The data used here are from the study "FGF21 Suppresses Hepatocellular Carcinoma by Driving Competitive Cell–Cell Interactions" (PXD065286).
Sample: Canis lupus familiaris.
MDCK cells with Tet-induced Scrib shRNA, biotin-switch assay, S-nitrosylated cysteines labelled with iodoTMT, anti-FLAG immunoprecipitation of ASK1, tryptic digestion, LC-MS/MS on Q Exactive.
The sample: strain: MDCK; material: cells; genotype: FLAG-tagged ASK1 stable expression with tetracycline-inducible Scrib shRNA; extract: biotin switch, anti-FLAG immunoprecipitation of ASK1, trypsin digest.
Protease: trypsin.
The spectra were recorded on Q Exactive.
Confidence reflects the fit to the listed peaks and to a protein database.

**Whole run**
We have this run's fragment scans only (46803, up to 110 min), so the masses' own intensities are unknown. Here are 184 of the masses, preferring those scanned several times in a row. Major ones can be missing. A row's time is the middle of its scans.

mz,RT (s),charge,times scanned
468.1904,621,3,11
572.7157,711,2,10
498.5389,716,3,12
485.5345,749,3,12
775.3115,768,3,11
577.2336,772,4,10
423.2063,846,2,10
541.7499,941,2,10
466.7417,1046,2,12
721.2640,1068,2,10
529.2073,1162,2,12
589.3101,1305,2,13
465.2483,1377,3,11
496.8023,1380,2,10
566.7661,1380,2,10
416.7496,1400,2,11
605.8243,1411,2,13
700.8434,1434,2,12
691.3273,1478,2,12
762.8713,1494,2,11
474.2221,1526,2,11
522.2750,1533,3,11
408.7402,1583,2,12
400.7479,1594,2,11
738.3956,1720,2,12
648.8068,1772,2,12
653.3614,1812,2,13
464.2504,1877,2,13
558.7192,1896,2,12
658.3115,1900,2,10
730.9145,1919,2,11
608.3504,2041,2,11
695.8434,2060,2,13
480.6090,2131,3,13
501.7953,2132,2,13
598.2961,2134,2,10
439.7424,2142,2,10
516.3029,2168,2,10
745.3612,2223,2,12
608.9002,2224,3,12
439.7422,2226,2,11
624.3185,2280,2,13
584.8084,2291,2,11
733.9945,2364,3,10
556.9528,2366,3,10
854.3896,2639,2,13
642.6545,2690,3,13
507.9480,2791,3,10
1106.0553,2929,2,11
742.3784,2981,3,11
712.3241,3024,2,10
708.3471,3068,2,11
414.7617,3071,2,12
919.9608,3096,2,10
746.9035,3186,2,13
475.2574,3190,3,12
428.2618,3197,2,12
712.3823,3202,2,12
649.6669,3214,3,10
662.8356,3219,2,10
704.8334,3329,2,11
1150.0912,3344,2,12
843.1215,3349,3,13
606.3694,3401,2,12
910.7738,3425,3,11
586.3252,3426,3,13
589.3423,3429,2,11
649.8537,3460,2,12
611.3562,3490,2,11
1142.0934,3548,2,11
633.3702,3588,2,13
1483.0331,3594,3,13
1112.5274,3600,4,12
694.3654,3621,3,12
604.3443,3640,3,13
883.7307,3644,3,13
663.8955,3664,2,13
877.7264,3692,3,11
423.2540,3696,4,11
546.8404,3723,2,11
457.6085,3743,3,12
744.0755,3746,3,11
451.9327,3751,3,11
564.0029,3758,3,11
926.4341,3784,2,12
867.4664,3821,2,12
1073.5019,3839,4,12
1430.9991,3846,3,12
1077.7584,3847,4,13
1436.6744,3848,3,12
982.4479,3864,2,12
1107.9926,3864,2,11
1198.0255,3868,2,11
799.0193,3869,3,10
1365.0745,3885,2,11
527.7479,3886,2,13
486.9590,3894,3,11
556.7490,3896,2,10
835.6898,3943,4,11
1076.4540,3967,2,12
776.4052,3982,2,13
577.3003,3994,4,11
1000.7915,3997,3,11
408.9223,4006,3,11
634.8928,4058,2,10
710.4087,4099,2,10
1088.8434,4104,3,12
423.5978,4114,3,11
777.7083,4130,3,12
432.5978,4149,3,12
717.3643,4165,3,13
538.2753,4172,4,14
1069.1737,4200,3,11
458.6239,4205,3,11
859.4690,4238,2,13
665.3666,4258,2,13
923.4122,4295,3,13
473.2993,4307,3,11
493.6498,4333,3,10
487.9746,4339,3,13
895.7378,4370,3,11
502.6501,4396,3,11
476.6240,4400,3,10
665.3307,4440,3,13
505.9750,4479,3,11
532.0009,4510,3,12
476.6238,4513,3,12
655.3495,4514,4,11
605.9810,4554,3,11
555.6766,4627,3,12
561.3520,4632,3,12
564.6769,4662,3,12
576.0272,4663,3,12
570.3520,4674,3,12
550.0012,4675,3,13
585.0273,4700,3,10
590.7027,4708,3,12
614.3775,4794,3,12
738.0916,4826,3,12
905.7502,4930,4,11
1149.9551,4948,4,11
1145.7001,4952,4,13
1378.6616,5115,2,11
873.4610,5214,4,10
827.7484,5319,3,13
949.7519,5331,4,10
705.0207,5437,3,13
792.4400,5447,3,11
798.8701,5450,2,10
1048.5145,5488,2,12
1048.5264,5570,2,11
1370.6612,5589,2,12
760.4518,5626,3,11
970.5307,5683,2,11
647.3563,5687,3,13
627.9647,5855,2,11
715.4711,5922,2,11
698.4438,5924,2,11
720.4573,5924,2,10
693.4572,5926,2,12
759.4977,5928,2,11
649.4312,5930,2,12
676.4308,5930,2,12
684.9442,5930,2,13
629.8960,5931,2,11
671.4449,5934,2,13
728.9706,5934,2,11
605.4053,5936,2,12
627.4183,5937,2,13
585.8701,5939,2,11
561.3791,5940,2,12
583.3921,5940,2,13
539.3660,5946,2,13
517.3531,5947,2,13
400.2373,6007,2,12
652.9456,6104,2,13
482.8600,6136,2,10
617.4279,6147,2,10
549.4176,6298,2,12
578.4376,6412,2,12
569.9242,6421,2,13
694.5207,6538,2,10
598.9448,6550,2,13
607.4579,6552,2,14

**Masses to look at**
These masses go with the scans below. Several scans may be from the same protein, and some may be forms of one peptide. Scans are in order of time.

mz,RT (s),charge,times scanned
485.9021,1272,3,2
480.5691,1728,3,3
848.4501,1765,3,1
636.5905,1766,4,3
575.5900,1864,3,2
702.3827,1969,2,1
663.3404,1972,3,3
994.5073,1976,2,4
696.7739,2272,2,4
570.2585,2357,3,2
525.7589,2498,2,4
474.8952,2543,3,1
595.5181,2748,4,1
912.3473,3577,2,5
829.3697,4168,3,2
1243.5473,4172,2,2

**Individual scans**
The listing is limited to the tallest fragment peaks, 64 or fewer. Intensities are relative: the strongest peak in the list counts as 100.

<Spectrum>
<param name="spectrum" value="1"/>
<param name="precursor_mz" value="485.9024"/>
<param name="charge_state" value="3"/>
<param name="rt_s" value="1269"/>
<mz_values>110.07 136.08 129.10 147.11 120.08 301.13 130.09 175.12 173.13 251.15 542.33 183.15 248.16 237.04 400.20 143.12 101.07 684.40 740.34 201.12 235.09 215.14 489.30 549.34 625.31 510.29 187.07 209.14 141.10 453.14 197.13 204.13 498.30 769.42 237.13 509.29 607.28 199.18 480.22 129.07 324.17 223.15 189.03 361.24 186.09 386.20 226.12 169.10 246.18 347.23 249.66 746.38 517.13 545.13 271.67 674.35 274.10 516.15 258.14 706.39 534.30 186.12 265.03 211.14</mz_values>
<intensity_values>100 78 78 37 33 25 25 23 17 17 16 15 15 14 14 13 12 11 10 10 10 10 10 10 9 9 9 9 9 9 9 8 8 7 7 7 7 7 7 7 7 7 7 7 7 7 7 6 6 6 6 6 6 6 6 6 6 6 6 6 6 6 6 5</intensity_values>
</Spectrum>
Leading candidate: QC[+45.9877]M[+15.9949]HPLSVHLTK
Chance of being right: 90%
From: Latent-transforming growth factor beta-binding protein 1 (LTBP1, A0A8P0SBA8)
Peaks accounted for: 110.07: imm. H; 129.10: y1-H2O; 147.11: y1; 130.09: y1-NH3; 248.16: y2; 101.07: a1; 684.40: y6; 498.30: y4; 480.22: precursor-NH3^3; 324.17: SVH internal; 361.24: y3; 249.66: y4^2; 545.13: b4-NH3

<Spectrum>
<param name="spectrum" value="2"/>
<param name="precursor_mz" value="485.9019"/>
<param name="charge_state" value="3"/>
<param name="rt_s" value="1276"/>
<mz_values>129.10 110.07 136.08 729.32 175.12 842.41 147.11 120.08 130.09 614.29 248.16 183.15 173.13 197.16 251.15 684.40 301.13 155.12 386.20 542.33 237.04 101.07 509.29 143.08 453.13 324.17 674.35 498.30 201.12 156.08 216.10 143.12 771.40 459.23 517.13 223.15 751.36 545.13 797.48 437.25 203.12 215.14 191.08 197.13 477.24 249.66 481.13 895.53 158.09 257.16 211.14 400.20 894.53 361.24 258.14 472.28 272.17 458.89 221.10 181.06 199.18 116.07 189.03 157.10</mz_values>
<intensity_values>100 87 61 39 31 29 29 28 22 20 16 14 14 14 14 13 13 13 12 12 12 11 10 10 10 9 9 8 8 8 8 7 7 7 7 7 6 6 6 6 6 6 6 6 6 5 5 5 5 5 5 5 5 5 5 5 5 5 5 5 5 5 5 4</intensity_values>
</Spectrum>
The same precursor as scan 1 and at about the same time. The peaks in common include scan 1's y1, y2, y3, y4, y4^2 and y6.
Leading candidate: QC[+45.9877]M[+15.9949]HPLSVHLTK
Chance of being right: 90%
From: Latent-transforming growth factor beta-binding protein 1 (LTBP1, A0A8P0SBA8)
Peaks accounted for: 129.10: y1-H2O; 110.07: imm. H; 147.11: y1; 130.09: y1-NH3; 248.16: y2; 684.40: y6; 101.07: a1; 324.17: SVH internal; 498.30: y4; 545.13: b4-NH3; 797.48: y7; 437.25: LSVH internal; 249.66: y4^2; 895.53: y8 iso1; 894.53: y8; 361.24: y3; 116.07: y2-NH3^2

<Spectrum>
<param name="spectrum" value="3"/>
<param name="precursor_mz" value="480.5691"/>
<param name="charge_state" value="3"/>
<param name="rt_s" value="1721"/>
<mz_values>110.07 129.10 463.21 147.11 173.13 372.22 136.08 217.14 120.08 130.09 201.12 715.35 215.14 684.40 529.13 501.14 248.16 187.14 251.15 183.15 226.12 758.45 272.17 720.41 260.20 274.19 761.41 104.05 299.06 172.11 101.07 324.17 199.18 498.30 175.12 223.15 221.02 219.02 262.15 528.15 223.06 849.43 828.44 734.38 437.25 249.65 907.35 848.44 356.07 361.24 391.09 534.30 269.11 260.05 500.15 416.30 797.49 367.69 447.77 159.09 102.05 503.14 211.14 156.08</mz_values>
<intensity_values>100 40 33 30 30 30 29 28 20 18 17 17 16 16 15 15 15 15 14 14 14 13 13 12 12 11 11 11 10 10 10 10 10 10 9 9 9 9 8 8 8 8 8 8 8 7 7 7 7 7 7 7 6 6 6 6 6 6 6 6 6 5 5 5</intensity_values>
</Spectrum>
Compared with scan 2, the neutral mass is about 16.00 Da lighter. The peaks in common include scan 2's y1, y2, y3, y4, y4^2, y6 and y7.
Leading candidate: QC[+45.9877]MHPLSVHLTK
Chance of being right: 90%
From: Latent-transforming growth factor beta-binding protein 1 (LTBP1, A0A8P0SBA8)
Peaks accounted for: 110.07: imm. H; 129.10: y1-H2O; 147.11: y1; 130.09: y1-NH3; 684.40: y6; 529.13: b4-NH3; 248.16: y2; 104.05: imm. M; 101.07: a1; 324.17: SVH internal; 498.30: y4; 528.15: b4-H2O; 437.25: LSVH internal; 249.65: y4^2; 361.24: y3; 391.09: b3-H2O; 534.30: PLSVH internal; 260.05: b2-H2O; 797.49: y7; 447.77: y8^2

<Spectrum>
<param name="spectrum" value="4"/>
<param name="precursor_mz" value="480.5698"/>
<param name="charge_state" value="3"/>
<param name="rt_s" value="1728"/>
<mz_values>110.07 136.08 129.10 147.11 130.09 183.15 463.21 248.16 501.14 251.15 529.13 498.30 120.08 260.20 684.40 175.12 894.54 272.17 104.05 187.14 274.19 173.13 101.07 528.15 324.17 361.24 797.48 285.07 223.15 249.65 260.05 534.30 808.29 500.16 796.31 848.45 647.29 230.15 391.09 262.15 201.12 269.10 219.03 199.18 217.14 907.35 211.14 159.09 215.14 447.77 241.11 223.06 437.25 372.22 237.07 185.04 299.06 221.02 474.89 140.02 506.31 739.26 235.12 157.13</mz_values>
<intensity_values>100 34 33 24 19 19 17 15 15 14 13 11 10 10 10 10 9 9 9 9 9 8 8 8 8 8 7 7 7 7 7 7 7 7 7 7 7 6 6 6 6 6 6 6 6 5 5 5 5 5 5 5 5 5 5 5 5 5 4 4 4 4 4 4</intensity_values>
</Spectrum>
The same precursor as scan 3 and at about the same time. Shared peaks include scan 3's y1, y2, y3, y4, y4^2, y6, y7 and y8^2.
Leading candidate: QC[+45.9877]MHPLSVHLTK
Chance of being right: 90%
From: Latent-transforming growth factor beta-binding protein 1 (LTBP1, A0A8P0SBA8)
Peaks accounted for: 110.07: imm. H; 129.10: y1-H2O; 147.11: y1; 130.09: y1-NH3; 183.15: PL-CO internal; 248.16: y2; 251.15: HL internal; 529.13: b4-NH3; 498.30: y4; 684.40: y6; 894.54: y8; 104.05: imm. M; 187.14: LT-CO internal; 173.13: LS-CO internal; 101.07: a1; 528.15: b4-H2O; 324.17: SVH internal; 361.24: y3; 797.48: y7; 223.15: HL-CO internal; 249.65: y4^2; 260.05: b2-H2O; 534.30: PLSVH internal; 647.29: b11^2; 230.15: y2-H2O; 391.09: b3-H2O; 201.12: LS internal; 269.10: MH internal; 211.14: PL internal; 215.14: LT internal; 447.77: y8^2; 241.11: MH-CO internal; 437.25: LSVH internal; 474.89: precursor-NH3^3; 739.26: b6-NH3; 235.12: HP internal

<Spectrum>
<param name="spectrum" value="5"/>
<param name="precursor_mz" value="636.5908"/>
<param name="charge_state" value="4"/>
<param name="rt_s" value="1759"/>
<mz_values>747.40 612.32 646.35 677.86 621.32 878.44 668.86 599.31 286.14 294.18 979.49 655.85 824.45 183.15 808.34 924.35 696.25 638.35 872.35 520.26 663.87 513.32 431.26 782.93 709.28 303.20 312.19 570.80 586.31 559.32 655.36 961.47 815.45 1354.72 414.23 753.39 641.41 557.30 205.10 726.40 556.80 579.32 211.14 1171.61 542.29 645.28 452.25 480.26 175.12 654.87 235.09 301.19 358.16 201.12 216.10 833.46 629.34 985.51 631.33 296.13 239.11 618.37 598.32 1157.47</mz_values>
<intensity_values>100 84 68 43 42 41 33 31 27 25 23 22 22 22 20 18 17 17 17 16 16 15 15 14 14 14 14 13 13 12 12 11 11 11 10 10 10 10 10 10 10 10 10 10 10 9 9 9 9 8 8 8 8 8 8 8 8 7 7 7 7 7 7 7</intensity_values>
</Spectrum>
Leading candidate: ALGTHVVHSTHTLPLTMTSQQGVK
Chance of being right: 99%
From: Latent-transforming growth factor beta-binding protein 1 (LTBP1, A0A8P0SBA8)
Peaks accounted for: 747.40: y7; 612.32: b12-H2O^2; 646.35: y6; 677.86: b13^2; 621.32: b12^2; 878.44: y8; 668.86: b13-H2O^2; 294.18: TLP-H2O internal; 979.49: y9; 824.45: b16-H2O^2; 183.15: LP-CO internal; 431.26: y4; 782.93: b15^2; 303.20: y3; 312.19: TLP internal; 570.80: b11^2; 586.31: y11-H2O^2; 559.32: y5; 961.47: y9-H2O; 815.45: b8; 1354.72: b13; 414.23: y4-NH3; 726.40: b14^2; 579.32: b6; 211.14: LP internal; 1171.61: y11-H2O; 542.29: y5-NH3; 480.26: b5; 216.10: SQ internal; 833.46: b16^2; 985.51: b10-H2O; 296.13: GTH internal; 239.11: TH internal

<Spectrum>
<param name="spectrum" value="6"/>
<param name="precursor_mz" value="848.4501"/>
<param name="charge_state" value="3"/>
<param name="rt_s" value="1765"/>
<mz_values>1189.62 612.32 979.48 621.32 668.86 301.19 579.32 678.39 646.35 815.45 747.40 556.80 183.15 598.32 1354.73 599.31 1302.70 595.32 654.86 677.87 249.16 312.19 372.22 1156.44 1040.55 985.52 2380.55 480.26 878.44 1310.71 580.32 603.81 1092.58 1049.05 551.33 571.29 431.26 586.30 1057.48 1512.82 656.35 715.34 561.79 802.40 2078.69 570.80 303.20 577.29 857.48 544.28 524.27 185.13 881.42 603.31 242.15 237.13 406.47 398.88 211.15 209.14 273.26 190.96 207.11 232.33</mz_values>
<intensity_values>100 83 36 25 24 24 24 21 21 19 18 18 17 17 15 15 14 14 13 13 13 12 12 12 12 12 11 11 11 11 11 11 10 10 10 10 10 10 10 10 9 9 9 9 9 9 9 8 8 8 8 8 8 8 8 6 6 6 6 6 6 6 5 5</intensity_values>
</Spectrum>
Same neutral mass as scan 5, in a different charge state and at about the same time. The peaks in common include that scan's b13, b13^2, y3, y4, y6, y7, y8 and y9.
Leading candidate: ALGTHVVHSTHTLPLTMTSQQGVK
Chance of being right: 99%
From: Latent-transforming growth factor beta-binding protein 1 (LTBP1, A0A8P0SBA8)
Peaks accounted for: 1189.62: y11; 612.32: b12-H2O^2; 979.48: y9; 621.32: b12^2; 668.86: b13-H2O^2; 579.32: b6; 678.39: b7; 646.35: y6; 815.45: b8; 747.40: y7; 183.15: LP-CO internal; 1354.73: b13; 1302.70: y12; 595.32: y11^2; 677.87: b13^2; 312.19: TLP internal; 985.52: b10-H2O; 480.26: b5; 878.44: y8; 1092.58: y10; 551.33: a6; 571.29: b11^2 iso1; 431.26: y4; 586.30: y11-H2O^2; 561.79: b11-H2O^2; 570.80: b11^2; 303.20: y3; 544.28: PLTMT internal; 185.13: b2; 242.15: b3; 237.13: HV internal; 211.15: LP internal; 209.14: HV-CO internal

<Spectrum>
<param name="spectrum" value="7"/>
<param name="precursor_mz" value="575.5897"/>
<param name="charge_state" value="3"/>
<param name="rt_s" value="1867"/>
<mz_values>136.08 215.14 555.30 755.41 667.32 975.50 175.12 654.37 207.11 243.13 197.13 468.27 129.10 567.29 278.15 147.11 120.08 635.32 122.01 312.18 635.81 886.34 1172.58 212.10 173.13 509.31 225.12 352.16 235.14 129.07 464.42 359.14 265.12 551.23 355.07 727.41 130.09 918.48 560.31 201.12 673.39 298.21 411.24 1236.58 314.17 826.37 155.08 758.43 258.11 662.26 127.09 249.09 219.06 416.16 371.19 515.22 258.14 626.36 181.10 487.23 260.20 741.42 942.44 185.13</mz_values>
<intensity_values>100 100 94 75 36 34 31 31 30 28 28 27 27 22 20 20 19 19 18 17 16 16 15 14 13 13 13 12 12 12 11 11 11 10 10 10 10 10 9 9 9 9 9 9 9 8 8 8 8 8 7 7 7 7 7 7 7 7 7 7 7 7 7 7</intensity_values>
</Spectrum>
Leading candidate: EIC[+45.9877]PGGM[+15.9949]GYTVSGVHR
Chance of being right: 90%
From: Latent-transforming growth factor beta-binding protein 1 (LTBP1, A0A8P0SBA8)
Peaks accounted for: 136.08: imm. Y; 215.14: a2; 555.30: y5; 755.41: y7; 667.32: y13^2; 975.50: y9; 175.12: y1; 654.37: y6; 243.13: b2; 468.27: y4; 278.15: y5^2; 635.32: y13-CH4SO^2; 312.18: y2; 1172.58: y12-CH4SO; 212.10: PGG internal; 173.13: TV-CO internal; 225.12: b2-H2O; 359.14: PGGM[+15.9949] internal; 265.12: YT internal; 918.48: y8; 201.12: TV internal; 411.24: y3; 1236.58: y12; 155.08: PG internal; 127.09: PG-CO internal; 416.16: PGGM[+15.9949]G internal

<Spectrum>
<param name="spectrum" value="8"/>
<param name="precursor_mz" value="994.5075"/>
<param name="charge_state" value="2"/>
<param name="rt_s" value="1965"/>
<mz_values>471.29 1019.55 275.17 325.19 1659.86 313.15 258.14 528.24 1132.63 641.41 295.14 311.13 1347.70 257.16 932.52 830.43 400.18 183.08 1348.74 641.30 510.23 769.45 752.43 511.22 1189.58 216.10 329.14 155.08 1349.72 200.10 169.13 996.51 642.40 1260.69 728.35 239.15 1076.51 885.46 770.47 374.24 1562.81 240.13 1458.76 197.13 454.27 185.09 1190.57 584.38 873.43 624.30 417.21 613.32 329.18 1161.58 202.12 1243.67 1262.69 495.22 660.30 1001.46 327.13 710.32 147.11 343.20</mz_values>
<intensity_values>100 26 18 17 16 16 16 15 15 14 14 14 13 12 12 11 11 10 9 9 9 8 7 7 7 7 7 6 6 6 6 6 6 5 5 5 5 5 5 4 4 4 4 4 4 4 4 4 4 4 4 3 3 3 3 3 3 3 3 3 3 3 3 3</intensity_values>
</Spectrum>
Leading candidate: EAQPSQSQISYQGLPVQK
Chance of being right: 99%
From: Latent-transforming growth factor beta-binding protein 1 (LTBP1, A0A8P0SBA8)
Peaks accounted for: 471.29: y4; 1019.55: y9; 275.17: y2; 325.19: PVQ internal; 1659.86: y15; 313.15: QPS internal; 258.14: y2-NH3; 528.24: PSQSQ internal; 1132.63: y10; 295.14: QPS-H2O internal; 311.13: b3-H2O; 1347.70: y12; 257.16: y2-H2O; 932.52: y8; 830.43: y15^2; 400.18: PSQS internal; 183.08: b2-H2O; 769.45: y7; 752.43: y7-NH3; 216.10: SQ internal; 329.14: b3; 200.10: AQ internal; 169.13: PV-CO internal; 1260.69: y11; 885.46: y16-H2O^2; 374.24: y3; 1562.81: y14; 1458.76: y13-NH3; 197.13: PV internal; 454.27: y4-NH3; 185.09: PS internal; 584.38: y5; 329.18: SQI internal; 1243.67: y11-NH3; 495.22: b5-H2O; 147.11: y1

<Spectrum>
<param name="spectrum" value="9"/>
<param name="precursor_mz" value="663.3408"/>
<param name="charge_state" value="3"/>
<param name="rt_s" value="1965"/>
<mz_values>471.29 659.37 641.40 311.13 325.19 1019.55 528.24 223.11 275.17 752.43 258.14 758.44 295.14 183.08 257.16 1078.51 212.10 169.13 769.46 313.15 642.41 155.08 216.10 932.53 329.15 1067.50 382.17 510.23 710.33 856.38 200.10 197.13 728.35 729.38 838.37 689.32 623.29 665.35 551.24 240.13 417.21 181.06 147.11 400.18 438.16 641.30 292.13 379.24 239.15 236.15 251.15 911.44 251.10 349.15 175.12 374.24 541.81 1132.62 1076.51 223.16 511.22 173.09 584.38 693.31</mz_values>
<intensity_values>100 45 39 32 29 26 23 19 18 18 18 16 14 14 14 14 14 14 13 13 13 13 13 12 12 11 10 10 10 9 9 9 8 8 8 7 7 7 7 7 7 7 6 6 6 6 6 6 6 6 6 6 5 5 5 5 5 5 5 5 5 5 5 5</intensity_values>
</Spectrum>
The same neutral mass as scan 8, at another charge and at about the same time. Recurring here: that scan's y2, y3, y4, y5, y7, y8, y9 and y10.
Leading candidate: EAQPSQSQISYQGLPVQK
Chance of being right: 99%
From: Latent-transforming growth factor beta-binding protein 1 (LTBP1, A0A8P0SBA8)
Peaks accounted for: 471.29: y4; 641.40: y6; 311.13: b3-H2O; 325.19: PVQ internal; 1019.55: y9; 528.24: PSQSQ internal; 223.11: SY-CO internal; 275.17: y2; 752.43: y7-NH3; 258.14: y2-NH3; 295.14: QPS-H2O internal; 183.08: b2-H2O; 257.16: y2-H2O; 169.13: PV-CO internal; 769.46: y7; 313.15: QPS internal; 216.10: SQ internal; 932.53: y8; 329.15: b3; 856.38: b8; 200.10: AQ internal; 197.13: PV internal; 729.38: y13-H2O^2; 838.37: b8-H2O; 623.29: b6-H2O; 665.35: y12-H2O^2; 147.11: y1; 400.18: PSQS internal; 292.13: YQ internal; 236.15: y4^2; 251.10: SY internal; 349.15: YQG internal; 374.24: y3; 1132.62: y10; 173.09: a2; 584.38: y5

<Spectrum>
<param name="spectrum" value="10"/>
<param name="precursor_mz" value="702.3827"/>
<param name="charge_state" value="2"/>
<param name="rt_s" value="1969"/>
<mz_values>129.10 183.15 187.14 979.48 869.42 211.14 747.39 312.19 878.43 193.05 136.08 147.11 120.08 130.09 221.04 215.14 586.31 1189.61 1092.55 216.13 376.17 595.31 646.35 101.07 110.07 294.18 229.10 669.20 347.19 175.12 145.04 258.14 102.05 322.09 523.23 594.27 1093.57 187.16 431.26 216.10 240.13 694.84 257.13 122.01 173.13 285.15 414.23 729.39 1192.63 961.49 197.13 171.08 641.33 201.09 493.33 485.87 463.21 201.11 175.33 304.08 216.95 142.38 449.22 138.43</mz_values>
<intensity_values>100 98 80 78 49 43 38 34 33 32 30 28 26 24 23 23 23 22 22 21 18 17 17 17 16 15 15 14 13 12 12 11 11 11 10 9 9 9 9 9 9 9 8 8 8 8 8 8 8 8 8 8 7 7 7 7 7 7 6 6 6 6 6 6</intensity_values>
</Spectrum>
Against scan 6, the neutral mass is about 1139.58 Da lighter. Recurring here: that scan's y4, y6, y7, y8, y9, y11 and y11^2.
Leading candidate: TLPLTMTSQQGVK
Chance of being right: 99%
From: Latent-transforming growth factor beta-binding protein 1 (LTBP1, A0A8P0SBA8)
Peaks accounted for: 129.10: y1-H2O; 187.14: a2; 979.48: y9; 747.39: y7; 312.19: b3; 878.43: y8; 147.11: y1; 130.09: y1-NH3; 215.14: b2; 586.31: y11-H2O^2; 1189.61: y11; 1092.55: y10; 595.31: y11^2; 646.35: y6; 101.07: imm. Q; 294.18: b3-H2O; 431.26: y4; 285.15: QGV internal; 414.23: y4-NH3; 729.39: y7-H2O; 961.49: y9-H2O; 197.13: b2-H2O

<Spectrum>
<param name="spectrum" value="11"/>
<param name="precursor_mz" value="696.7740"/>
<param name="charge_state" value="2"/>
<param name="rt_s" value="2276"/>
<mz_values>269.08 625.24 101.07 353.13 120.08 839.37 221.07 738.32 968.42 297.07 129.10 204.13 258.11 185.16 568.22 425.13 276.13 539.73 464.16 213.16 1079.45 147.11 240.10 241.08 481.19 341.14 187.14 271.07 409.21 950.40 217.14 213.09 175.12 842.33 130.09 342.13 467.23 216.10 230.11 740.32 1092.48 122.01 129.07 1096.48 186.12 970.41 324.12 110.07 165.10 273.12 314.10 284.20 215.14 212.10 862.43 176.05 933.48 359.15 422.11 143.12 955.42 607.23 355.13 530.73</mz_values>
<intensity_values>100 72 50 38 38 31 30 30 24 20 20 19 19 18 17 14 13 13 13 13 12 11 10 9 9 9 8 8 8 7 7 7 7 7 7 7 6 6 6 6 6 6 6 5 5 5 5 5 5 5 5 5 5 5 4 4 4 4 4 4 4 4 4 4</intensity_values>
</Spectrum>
Leading candidate: C[+45.9877]FQETIGSQC[+45.9877]GK
Chance of being right: 90%
From: Latent-transforming growth factor beta-binding protein 1 (LTBP1, A0A8P0SBA8)
Peaks accounted for: 269.08: a2; 625.24: y6; 101.07: imm. Q; 353.13: y3; 120.08: imm. F; 839.37: y8; 738.32: y7; 968.42: y9; 297.07: b2; 129.10: y1-H2O; 204.13: y2; 258.11: QE internal; 568.22: y5; 425.13: b3; 276.13: FQ internal; 539.73: y10-H2O^2; 464.16: y4-NH3; 1079.45: y10-NH3; 147.11: y1; 240.10: QE-H2O internal; 481.19: y4; 341.14: QET-H2O internal; 187.14: TI-CO internal; 950.40: y9-H2O; 130.09: y1-NH3; 216.10: SQ internal; 230.11: QE-CO internal; 122.01: a1; 1096.48: y10; 186.12: y2-H2O; 273.12: GSQ internal; 215.14: TI internal; 359.15: QET internal; 422.11: GSQC[+45.9877] internal; 607.23: y6-H2O

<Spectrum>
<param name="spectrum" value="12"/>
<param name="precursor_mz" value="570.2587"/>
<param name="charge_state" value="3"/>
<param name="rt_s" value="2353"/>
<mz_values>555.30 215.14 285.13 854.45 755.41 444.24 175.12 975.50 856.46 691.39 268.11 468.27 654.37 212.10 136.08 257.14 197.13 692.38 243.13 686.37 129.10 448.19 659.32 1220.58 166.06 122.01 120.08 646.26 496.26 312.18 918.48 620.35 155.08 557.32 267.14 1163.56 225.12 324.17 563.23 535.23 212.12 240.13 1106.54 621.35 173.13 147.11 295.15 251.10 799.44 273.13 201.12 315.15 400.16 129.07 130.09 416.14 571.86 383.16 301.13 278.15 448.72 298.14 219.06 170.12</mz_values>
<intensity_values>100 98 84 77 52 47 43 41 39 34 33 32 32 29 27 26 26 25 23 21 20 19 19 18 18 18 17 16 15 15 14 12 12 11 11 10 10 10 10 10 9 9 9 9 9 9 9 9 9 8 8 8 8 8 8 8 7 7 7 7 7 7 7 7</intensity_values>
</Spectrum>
Against scan 7, the neutral mass is about 15.99 Da lighter. The peaks in common include that scan's y2, y4, y5, y5^2, y6, y7, y8 and y9. Shifted by that mass, divided by the ion's charge: that scan's y12 to 1220.58, y13^2 to 659.32.
Leading candidate: EIC[+45.9877]PGGMGYTVSGVHR
Chance of being right: 90%
From: Latent-transforming growth factor beta-binding protein 1 (LTBP1, A0A8P0SBA8)
Peaks accounted for: 555.30: y5; 215.14: a2; 755.41: y7; 175.12: y1; 975.50: y9; 468.27: y4; 654.37: y6; 212.10: PGG internal; 136.08: imm. Y; 243.13: b2; 659.32: y13^2; 1220.58: y12; 312.18: y2; 918.48: y8; 155.08: PG internal; 1163.56: y11; 225.12: b2-H2O; 563.23: PGGMGY internal; 1106.54: y10; 173.13: TV-CO internal; 295.15: y2-NH3; 201.12: TV internal; 400.16: PGGMG internal; 278.15: y5^2
Likely co-fragmented peptide: FHYAFALNR, 2+, precursor 569.79. Ions: 285.13: b2; 448.19: b3; 620.35: y5; 691.39: y6; 854.45: y7

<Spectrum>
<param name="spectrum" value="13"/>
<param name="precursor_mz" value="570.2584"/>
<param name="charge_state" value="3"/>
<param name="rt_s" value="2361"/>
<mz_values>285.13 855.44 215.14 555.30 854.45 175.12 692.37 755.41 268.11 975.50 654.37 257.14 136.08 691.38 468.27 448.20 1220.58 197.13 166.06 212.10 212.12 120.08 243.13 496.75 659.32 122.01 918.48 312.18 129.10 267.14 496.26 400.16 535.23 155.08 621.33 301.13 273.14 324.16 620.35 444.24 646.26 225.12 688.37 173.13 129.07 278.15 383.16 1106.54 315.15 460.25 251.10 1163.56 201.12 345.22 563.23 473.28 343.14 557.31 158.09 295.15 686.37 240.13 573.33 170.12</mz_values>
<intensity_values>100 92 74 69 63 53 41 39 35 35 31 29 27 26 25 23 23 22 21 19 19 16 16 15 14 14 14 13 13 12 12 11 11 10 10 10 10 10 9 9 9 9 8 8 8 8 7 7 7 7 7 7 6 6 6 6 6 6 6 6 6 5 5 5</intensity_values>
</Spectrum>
Same precursor as scan 12 and at about the same time. The peaks in common include scan 12's y6, y7, y8, y9, y10, y11, y12 and y13^2.
Leading candidate: EIC[+45.9877]PGGMGYTVSGVHR
Chance of being right: 90%
From: Latent-transforming growth factor beta-binding protein 1 (LTBP1, A0A8P0SBA8)
Peaks accounted for: 215.14: a2; 555.30: y5; 175.12: y1; 755.41: y7; 975.50: y9; 654.37: y6; 136.08: imm. Y; 468.27: y4; 1220.58: y12; 212.10: PGG internal; 243.13: b2; 659.32: y13^2; 918.48: y8; 312.18: y2; 225.12: b2-H2O; 278.15: y5^2; 1106.54: y10; 1163.56: y11; 563.23: PGGMGY internal; 343.14: PGGM internal; 158.09: y1-NH3; 295.15: y2-NH3
Likely co-fragmented peptide: FHYAFALNR, 2+, precursor 569.79. Ions: 285.13: b2; 448.20: b3; 473.28: y4; 620.35: y5; 691.38: y6; 854.45: y7

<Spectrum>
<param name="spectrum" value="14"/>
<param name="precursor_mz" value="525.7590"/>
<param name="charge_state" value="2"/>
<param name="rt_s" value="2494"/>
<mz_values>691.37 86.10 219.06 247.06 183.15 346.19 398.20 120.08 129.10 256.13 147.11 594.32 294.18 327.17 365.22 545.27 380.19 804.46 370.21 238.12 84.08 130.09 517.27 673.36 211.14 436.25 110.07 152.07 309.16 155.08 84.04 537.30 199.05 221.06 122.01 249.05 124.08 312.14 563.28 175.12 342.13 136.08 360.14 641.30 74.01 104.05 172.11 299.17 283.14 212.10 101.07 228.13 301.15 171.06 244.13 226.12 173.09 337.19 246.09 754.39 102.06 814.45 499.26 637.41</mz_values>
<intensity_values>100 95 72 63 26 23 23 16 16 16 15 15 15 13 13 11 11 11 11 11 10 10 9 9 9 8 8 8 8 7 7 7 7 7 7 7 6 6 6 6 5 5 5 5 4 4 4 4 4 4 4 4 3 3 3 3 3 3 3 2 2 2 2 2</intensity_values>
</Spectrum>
Leading candidate: C[+45.9877]PLPGTAAFK
Chance of being right: 90%
From: Latent-transforming growth factor beta-binding protein 1 (LTBP1, A0A8P0SBA8)
Peaks accounted for: 691.37: y7; 86.10: imm. L/I; 219.06: a2; 247.06: b2; 183.15: PL-CO internal; 346.19: y7^2; 398.20: PGTAA internal; 120.08: imm. F; 129.10: y1-H2O; 256.13: PGT internal; 147.11: y1; 594.32: y6; 294.18: y2; 327.17: PGTA internal; 365.22: y3; 545.27: PGTAAF internal; 804.46: y8; 238.12: PGT-H2O internal; 84.08: imm. K-NH3; 130.09: y1-NH3; 673.36: y7-H2O; 211.14: PL internal; 436.25: y4; 155.08: PG internal; 537.30: y5; 122.01: a1; 342.13: b3-H2O; 360.14: b3; 301.15: GTAA internal; 244.13: TAA internal; 226.12: TAA-H2O internal; 173.09: TA internal; 337.19: y7-H2O^2

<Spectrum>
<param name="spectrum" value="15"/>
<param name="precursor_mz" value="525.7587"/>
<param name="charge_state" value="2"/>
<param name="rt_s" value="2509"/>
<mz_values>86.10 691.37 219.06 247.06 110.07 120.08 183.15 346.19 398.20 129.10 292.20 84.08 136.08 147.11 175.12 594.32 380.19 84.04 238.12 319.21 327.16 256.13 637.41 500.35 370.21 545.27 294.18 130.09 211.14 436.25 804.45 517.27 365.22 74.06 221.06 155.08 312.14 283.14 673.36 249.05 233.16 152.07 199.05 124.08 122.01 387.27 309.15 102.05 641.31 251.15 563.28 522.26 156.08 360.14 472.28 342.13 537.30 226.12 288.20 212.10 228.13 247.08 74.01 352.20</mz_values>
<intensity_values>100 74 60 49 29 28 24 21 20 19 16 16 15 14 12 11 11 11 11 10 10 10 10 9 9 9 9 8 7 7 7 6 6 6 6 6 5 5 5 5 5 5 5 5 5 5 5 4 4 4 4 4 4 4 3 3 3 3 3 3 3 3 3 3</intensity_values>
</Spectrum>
The same precursor as scan 14 and at about the same time. Recurring here: scan 14's y2, y3, y4, y5, y6, y7, y7^2 and y8.
Leading candidate: C[+45.9877]PLPGTAAFK
Chance of being right: 90%
From: Latent-transforming growth factor beta-binding protein 1 (LTBP1, A0A8P0SBA8)
Peaks accounted for: 86.10: imm. L/I; 691.37: y7; 219.06: a2; 247.06: b2; 120.08: imm. F; 183.15: PL-CO internal; 346.19: y7^2; 398.20: PGTAA internal; 129.10: y1-H2O; 84.08: imm. K-NH3; 147.11: y1; 594.32: y6; 238.12: PGT-H2O internal; 327.16: PGTA internal; 256.13: PGT internal; 545.27: PGTAAF internal; 294.18: y2; 130.09: y1-NH3; 211.14: PL internal; 436.25: y4; 804.45: y8; 365.22: y3; 74.06: imm. T; 155.08: PG internal; 673.36: y7-H2O; 122.01: a1; 360.14: b3; 342.13: b3-H2O; 537.30: y5

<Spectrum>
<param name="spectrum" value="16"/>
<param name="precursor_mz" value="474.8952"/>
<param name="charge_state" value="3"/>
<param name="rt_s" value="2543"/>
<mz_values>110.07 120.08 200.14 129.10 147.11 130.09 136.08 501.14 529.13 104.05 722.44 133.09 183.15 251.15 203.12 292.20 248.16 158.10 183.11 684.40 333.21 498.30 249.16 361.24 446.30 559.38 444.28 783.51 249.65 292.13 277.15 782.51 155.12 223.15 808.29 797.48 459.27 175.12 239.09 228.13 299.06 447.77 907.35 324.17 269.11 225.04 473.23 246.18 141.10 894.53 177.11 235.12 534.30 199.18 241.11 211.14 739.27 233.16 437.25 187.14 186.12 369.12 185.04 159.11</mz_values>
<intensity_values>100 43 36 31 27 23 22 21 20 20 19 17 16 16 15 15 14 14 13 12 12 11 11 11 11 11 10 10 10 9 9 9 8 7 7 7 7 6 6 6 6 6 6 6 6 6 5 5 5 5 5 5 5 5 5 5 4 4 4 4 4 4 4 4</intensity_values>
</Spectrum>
Compared with scan 3, this peptide measures about 17.02 Da lighter. The peaks in common include scan 3's y1, y2, y3, y4, y4^2, y6, y7 and y8^2.
Leading candidate: [-17.0265]-QC[+45.9877]MHPLSVHLTK
Chance of being right: 90%
From: Latent-transforming growth factor beta-binding protein 1 (LTBP1, A0A8P0SBA8)
Peaks accounted for: 110.07: imm. H; 129.10: y1-H2O; 147.11: y1; 130.09: y1-NH3; 501.14: a4; 529.13: b4; 104.05: imm. M; 248.16: y2; 684.40: y6; 498.30: y4; 361.24: y3; 249.65: y4^2; 808.29: b7-H2O; 797.48: y7; 447.77: y8^2; 907.35: b8-H2O; 324.17: SVH internal; 894.53: y8; 534.30: PLSVH internal; 739.27: b6; 437.25: LSVH internal
Likely co-fragmented peptide: NLYIISVK, 2+, precursor 475.29. Ions: 228.13: b2; 246.18: y2; 333.21: y3; 446.30: y4; 559.38: y5; 722.44: y6

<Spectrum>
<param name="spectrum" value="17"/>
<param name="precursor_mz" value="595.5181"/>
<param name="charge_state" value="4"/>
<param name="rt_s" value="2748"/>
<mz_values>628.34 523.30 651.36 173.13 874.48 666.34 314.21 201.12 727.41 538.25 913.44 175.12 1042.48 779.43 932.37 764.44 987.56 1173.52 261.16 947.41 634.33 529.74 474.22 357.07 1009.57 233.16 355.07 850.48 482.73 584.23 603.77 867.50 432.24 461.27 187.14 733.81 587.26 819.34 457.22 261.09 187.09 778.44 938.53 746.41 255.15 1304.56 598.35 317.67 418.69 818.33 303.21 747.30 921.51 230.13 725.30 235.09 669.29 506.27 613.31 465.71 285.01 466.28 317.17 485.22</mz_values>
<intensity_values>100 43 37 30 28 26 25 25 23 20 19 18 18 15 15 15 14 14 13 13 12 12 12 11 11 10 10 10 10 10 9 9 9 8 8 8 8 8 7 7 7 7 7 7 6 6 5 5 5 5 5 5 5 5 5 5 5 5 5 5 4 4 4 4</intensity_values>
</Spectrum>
Leading candidate: KPSYHGYNQMMEC[+45.9877]LQGYKR
Chance of being right: 90%
From: Latent-transforming growth factor beta-binding protein 1 (LTBP1, A0A8P0SBA8)
Peaks accounted for: 523.30: y4; 651.36: y5; 538.25: b9^2; 913.44: y7; 175.12: y1; 1042.48: y8; 764.44: y6; 1173.52: y9; 634.33: y5-NH3; 529.74: b9-NH3^2; 474.22: b8^2; 603.77: b10^2; 733.81: b12^2; 587.26: y9^2; 457.22: y7^2; 1304.56: y10; 317.67: y5-NH3^2; 303.21: y2; 725.30: b12-NH3^2; 669.29: b11^2; 506.27: y4-NH3; 613.31: b5; 465.71: b8-NH3^2; 466.28: y3; 485.22: PSYH internal
Likely co-fragmented peptide: SILFVPTSAPR, 2+, precursor 594.34. Ions: 201.12: b2; 314.21: b3; 461.27: b4; 628.34: y6; 727.41: y7; 874.48: y8; 987.56: y9

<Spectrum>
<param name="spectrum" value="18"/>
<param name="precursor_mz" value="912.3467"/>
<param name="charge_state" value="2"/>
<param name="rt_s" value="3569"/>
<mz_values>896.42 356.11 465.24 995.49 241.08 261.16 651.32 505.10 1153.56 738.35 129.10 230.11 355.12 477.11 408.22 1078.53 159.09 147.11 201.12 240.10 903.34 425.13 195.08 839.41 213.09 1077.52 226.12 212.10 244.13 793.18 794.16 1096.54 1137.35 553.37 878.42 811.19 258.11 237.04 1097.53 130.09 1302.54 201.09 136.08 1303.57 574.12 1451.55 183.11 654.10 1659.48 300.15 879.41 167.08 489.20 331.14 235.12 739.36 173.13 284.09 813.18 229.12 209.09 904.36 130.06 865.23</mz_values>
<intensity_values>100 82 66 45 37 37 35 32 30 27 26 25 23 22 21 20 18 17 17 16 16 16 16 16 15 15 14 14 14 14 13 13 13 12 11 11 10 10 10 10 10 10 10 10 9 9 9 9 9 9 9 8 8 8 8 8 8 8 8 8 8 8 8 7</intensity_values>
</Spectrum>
Leading candidate: QEDC[+45.9877]C[+45.9877]GTVGTSWGFNK
Chance of being right: 90%
From: Latent-transforming growth factor beta-binding protein 1 (LTBP1, A0A8P0SBA8)
Peaks accounted for: 896.42: y8; 356.11: b3-NH3; 465.24: y4; 995.49: y9; 241.08: b2-NH3; 261.16: y2; 651.32: y5; 505.10: b4-NH3; 1153.56: y11; 738.35: y6; 129.10: y1-H2O; 230.11: a2; 355.12: b3-H2O; 408.22: y3; 1078.53: y10-H2O; 159.09: imm. W; 147.11: y1; 201.12: TV internal; 240.10: b2-H2O; 903.34: precursor-H2O^2; 839.41: y7; 244.13: y2-NH3; 1096.54: y10; 878.42: y8-H2O; 811.19: b7-H2O; 258.11: b2; 130.09: y1-NH3; 1302.54: y12; 1451.55: y13; 183.11: TV-H2O internal; 654.10: b5-NH3; 879.41: y8-NH3; 331.14: SWG internal; 173.13: TV-CO internal

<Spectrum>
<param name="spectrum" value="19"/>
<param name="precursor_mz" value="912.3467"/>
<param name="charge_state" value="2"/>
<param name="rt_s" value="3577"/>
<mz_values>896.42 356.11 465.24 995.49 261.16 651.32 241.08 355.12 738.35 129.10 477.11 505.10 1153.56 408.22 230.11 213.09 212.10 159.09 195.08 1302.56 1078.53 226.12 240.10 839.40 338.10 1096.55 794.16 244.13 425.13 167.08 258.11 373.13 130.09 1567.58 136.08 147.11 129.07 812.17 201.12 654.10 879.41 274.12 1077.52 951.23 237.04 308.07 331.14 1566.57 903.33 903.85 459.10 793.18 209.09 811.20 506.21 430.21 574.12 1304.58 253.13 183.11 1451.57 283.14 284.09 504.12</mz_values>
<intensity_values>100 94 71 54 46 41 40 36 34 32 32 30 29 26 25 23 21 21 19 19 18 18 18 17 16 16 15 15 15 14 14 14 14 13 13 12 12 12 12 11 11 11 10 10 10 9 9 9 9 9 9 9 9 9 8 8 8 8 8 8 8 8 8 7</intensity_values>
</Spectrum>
Same precursor as scan 18 and at about the same time. The peaks in common include that scan's y5, y6, y7, y8, y9, y10, y11 and y12.
Leading candidate: QEDC[+45.9877]C[+45.9877]GTVGTSWGFNK
Chance of being right: 90%
From: Latent-transforming growth factor beta-binding protein 1 (LTBP1, A0A8P0SBA8)
Peaks accounted for: 896.42: y8; 356.11: b3-NH3; 465.24: y4; 995.49: y9; 261.16: y2; 651.32: y5; 241.08: b2-NH3; 355.12: b3-H2O; 738.35: y6; 129.10: y1-H2O; 505.10: b4-NH3; 1153.56: y11; 408.22: y3; 230.11: a2; 159.09: imm. W; 1302.56: y12; 1078.53: y10-H2O; 240.10: b2-H2O; 839.40: y7; 1096.55: y10; 244.13: y2-NH3; 258.11: b2; 373.13: b3; 130.09: y1-NH3; 1567.58: y14 iso1; 147.11: y1; 812.17: b7-NH3; 201.12: TV internal; 654.10: b5-NH3; 879.41: y8-NH3; 274.12: SW internal; 308.07: C[+45.9877]GT internal; 331.14: SWG internal; 1566.57: y14; 903.33: precursor-H2O^2; 183.11: TV-H2O internal; 504.12: b4-H2O

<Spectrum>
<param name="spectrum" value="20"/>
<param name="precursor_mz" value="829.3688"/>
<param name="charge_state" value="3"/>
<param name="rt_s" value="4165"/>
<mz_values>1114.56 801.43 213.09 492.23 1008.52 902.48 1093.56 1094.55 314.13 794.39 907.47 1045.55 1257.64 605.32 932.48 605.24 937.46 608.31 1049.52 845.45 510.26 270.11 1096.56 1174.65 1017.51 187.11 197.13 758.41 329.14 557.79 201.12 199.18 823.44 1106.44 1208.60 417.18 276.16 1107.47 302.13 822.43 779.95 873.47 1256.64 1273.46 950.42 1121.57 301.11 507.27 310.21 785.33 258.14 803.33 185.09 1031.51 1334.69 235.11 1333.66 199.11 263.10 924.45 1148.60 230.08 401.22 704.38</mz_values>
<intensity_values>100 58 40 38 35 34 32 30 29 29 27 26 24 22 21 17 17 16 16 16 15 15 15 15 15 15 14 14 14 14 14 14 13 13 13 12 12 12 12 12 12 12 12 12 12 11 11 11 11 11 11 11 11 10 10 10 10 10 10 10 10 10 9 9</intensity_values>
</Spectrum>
Leading candidate: MGFGPDPTFSSC[+45.9877]VPDTPVISEEK
Chance of being right: 90%
From: Latent-transforming growth factor beta-binding protein 1 (LTBP1, A0A8P0SBA8)
Peaks accounted for: 1114.56: y10; 801.43: y7; 492.23: y4; 902.48: y8; 314.13: DPT internal; 605.32: y5; 605.24: b6; 510.26: PDTPV internal; 270.11: GPD internal; 1096.56: y10-H2O; 1017.51: y9; 557.79: y10^2; 1106.44: b11-H2O; 417.18: FGPD internal; 276.16: y2; 1273.46: b12; 950.42: b9; 310.21: PVI internal; 785.33: b8-H2O; 258.14: y2-H2O; 803.33: b8; 401.22: y7^2; 704.38: y6

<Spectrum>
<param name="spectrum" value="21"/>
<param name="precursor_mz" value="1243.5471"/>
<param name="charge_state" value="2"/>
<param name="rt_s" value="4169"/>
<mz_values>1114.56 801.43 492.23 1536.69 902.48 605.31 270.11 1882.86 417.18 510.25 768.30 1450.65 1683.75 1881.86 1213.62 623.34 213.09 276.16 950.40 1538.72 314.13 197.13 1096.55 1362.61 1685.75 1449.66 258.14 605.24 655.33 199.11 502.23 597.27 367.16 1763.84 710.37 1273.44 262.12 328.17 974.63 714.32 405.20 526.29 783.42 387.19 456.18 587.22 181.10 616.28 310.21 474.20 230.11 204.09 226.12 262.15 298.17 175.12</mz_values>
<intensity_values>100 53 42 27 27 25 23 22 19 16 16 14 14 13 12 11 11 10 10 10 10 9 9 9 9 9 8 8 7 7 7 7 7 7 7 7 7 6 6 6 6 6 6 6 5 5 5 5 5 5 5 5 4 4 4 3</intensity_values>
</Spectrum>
Same neutral mass as scan 20, in a different charge state and at about the same time. Shared peaks include scan 20's b6, b9, y2, y4, y5, y7, y8 and y10.
Leading candidate: MGFGPDPTFSSC[+45.9877]VPDTPVISEEK
Chance of being right: 90%
From: Latent-transforming growth factor beta-binding protein 1 (LTBP1, A0A8P0SBA8)
Peaks accounted for: 1114.56: y10; 801.43: y7; 492.23: y4; 1536.69: y14; 902.48: y8; 605.31: y5; 270.11: GPD internal; 1882.86: y17 iso1; 417.18: FGPD internal; 510.25: PDTPV internal; 1683.75: y15; 1881.86: y17; 1213.62: y11; 623.34: PDTPVI internal; 213.09: PD internal; 276.16: y2; 950.40: b9; 314.13: DPT internal; 197.13: VP internal; 1096.55: y10-H2O; 1362.61: y12; 1449.66: y13; 258.14: y2-H2O; 605.24: b6; 655.33: PVISEE internal; 199.11: PT internal; 367.16: GPDP internal; 262.12: GFG internal; 405.20: y3; 783.42: y7-H2O; 387.19: y3-H2O; 587.22: b6-H2O; 181.10: PT-H2O internal; 310.21: PVI internal; 298.17: TPV internal

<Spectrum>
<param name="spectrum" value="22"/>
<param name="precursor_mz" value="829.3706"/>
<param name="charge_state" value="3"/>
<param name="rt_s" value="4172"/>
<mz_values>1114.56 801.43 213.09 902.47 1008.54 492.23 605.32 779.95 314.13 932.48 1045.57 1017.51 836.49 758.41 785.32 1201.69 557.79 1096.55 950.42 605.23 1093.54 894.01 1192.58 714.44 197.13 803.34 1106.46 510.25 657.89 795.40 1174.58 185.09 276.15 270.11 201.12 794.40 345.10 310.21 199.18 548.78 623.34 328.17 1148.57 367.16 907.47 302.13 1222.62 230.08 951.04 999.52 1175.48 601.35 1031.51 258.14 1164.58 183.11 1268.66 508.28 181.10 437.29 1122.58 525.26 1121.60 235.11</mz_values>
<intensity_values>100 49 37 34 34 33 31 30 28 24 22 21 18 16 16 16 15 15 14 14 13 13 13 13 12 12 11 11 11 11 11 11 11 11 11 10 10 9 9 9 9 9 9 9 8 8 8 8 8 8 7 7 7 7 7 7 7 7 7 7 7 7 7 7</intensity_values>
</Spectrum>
The same precursor as scan 20 and at about the same time. Shared peaks include scan 20's y2, y4, y5, y7, y8, y9, y10 and y10^2.
Leading candidate: MGFGPDPTFSSC[+45.9877]VPDTPVISEEK
Chance of being right: 90%
From: Latent-transforming growth factor beta-binding protein 1 (LTBP1, A0A8P0SBA8)
Peaks accounted for: 1114.56: y10; 801.43: y7; 213.09: PD internal; 902.47: y8; 492.23: y4; 605.32: y5; 314.13: DPT internal; 1017.51: y9; 785.32: b8-H2O; 557.79: y10^2; 1096.55: y10-H2O; 950.42: b9; 605.23: b6; 197.13: VP internal; 803.34: b8; 1106.46: b11-H2O; 185.09: PD-CO internal; 276.15: y2; 270.11: GPD internal; 201.12: IS internal; 310.21: PVI internal; 548.78: y10-H2O^2; 623.34: PDTPVI internal; 367.16: GPDP internal; 258.14: y2-H2O; 183.11: IS-H2O internal; 235.11: FS internal

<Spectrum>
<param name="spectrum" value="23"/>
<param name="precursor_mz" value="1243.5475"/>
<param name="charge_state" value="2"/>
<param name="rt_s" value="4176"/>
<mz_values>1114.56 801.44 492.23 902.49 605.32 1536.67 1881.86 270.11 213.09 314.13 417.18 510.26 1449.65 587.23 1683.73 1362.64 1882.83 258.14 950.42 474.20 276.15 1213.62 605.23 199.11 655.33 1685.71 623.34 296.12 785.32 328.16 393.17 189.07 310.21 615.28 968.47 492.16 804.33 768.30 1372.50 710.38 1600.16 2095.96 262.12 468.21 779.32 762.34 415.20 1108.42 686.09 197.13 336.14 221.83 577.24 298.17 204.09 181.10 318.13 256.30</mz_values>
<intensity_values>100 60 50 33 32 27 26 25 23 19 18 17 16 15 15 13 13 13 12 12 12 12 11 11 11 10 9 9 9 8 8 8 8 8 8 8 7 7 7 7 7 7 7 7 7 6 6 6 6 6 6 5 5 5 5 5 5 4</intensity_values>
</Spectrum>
The same precursor as scan 21 and at about the same time. Recurring here: that scan's y7, y8, y10, y11, y12, y13, y14 and y17.
Leading candidate: MGFGPDPTFSSC[+45.9877]VPDTPVISEEK
Chance of being right: 90%
From: Latent-transforming growth factor beta-binding protein 1 (LTBP1, A0A8P0SBA8)
Peaks accounted for: 1114.56: y10; 801.44: y7; 492.23: y4; 902.49: y8; 605.32: y5; 1536.67: y14; 1881.86: y17; 270.11: GPD internal; 213.09: PD internal; 314.13: DPT internal; 417.18: FGPD internal; 510.26: PDTPV internal; 1449.65: y13; 587.23: b6-H2O; 1362.64: y12; 258.14: y2-H2O; 950.42: b9; 276.15: y2; 1213.62: y11; 605.23: b6; 199.11: PT internal; 655.33: PVISEE internal; 623.34: PDTPVI internal; 296.12: DPT-H2O internal; 785.32: b8-H2O; 393.17: b4; 189.07: b2; 310.21: PVI internal; 262.12: GFG internal; 197.13: VP internal; 336.14: b3; 577.24: a6; 298.17: TPV internal; 181.10: PT-H2O internal; 318.13: b3-H2O

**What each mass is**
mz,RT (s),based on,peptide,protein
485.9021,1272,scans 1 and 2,QC[+45.9877]M[+15.9949]HPLSVHLTK,LTBP1
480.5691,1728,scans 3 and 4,QC[+45.9877]MHPLSVHLTK,LTBP1
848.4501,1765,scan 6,ALGTHVVHSTHTLPLTMTSQQGVK,LTBP1
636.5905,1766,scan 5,ALGTHVVHSTHTLPLTMTSQQGVK,LTBP1
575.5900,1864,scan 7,EIC[+45.9877]PGGM[+15.9949]GYTVSGVHR,LTBP1
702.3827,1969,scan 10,TLPLTMTSQQGVK,LTBP1
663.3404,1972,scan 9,EAQPSQSQISYQGLPVQK,LTBP1
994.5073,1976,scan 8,EAQPSQSQISYQGLPVQK,LTBP1
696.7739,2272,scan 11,C[+45.9877]FQETIGSQC[+45.9877]GK,LTBP1
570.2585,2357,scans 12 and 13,EIC[+45.9877]PGGMGYTVSGVHR,LTBP1
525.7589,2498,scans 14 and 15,C[+45.9877]PLPGTAAFK,LTBP1
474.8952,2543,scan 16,[-17.0265]-QC[+45.9877]MHPLSVHLTK,LTBP1
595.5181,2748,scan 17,KPSYHGYNQMMEC[+45.9877]LQGYKR,LTBP1
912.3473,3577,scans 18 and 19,QEDC[+45.9877]C[+45.9877]GTVGTSWGFNK,LTBP1
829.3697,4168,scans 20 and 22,MGFGPDPTFSSC[+45.9877]VPDTPVISEEK,LTBP1
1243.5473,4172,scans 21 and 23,MGFGPDPTFSSC[+45.9877]VPDTPVISEEK,LTBP1

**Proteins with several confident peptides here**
- Scans 1, 2, 3, 4, 5, 6, 7, 8, 9, 10, 11, 12, 13, 14, 15, 16, 17, 18, 19, 20, 21, 22 and 23: 10 peptides of Latent-transforming growth factor beta-binding protein 1 (LTBP1, A0A8P0SBA8). These scans cover residues 441-464, 502-519, 548-559, 567-582, 589-607, 643-665, 677-688 and 706-731 of its 1708 residues.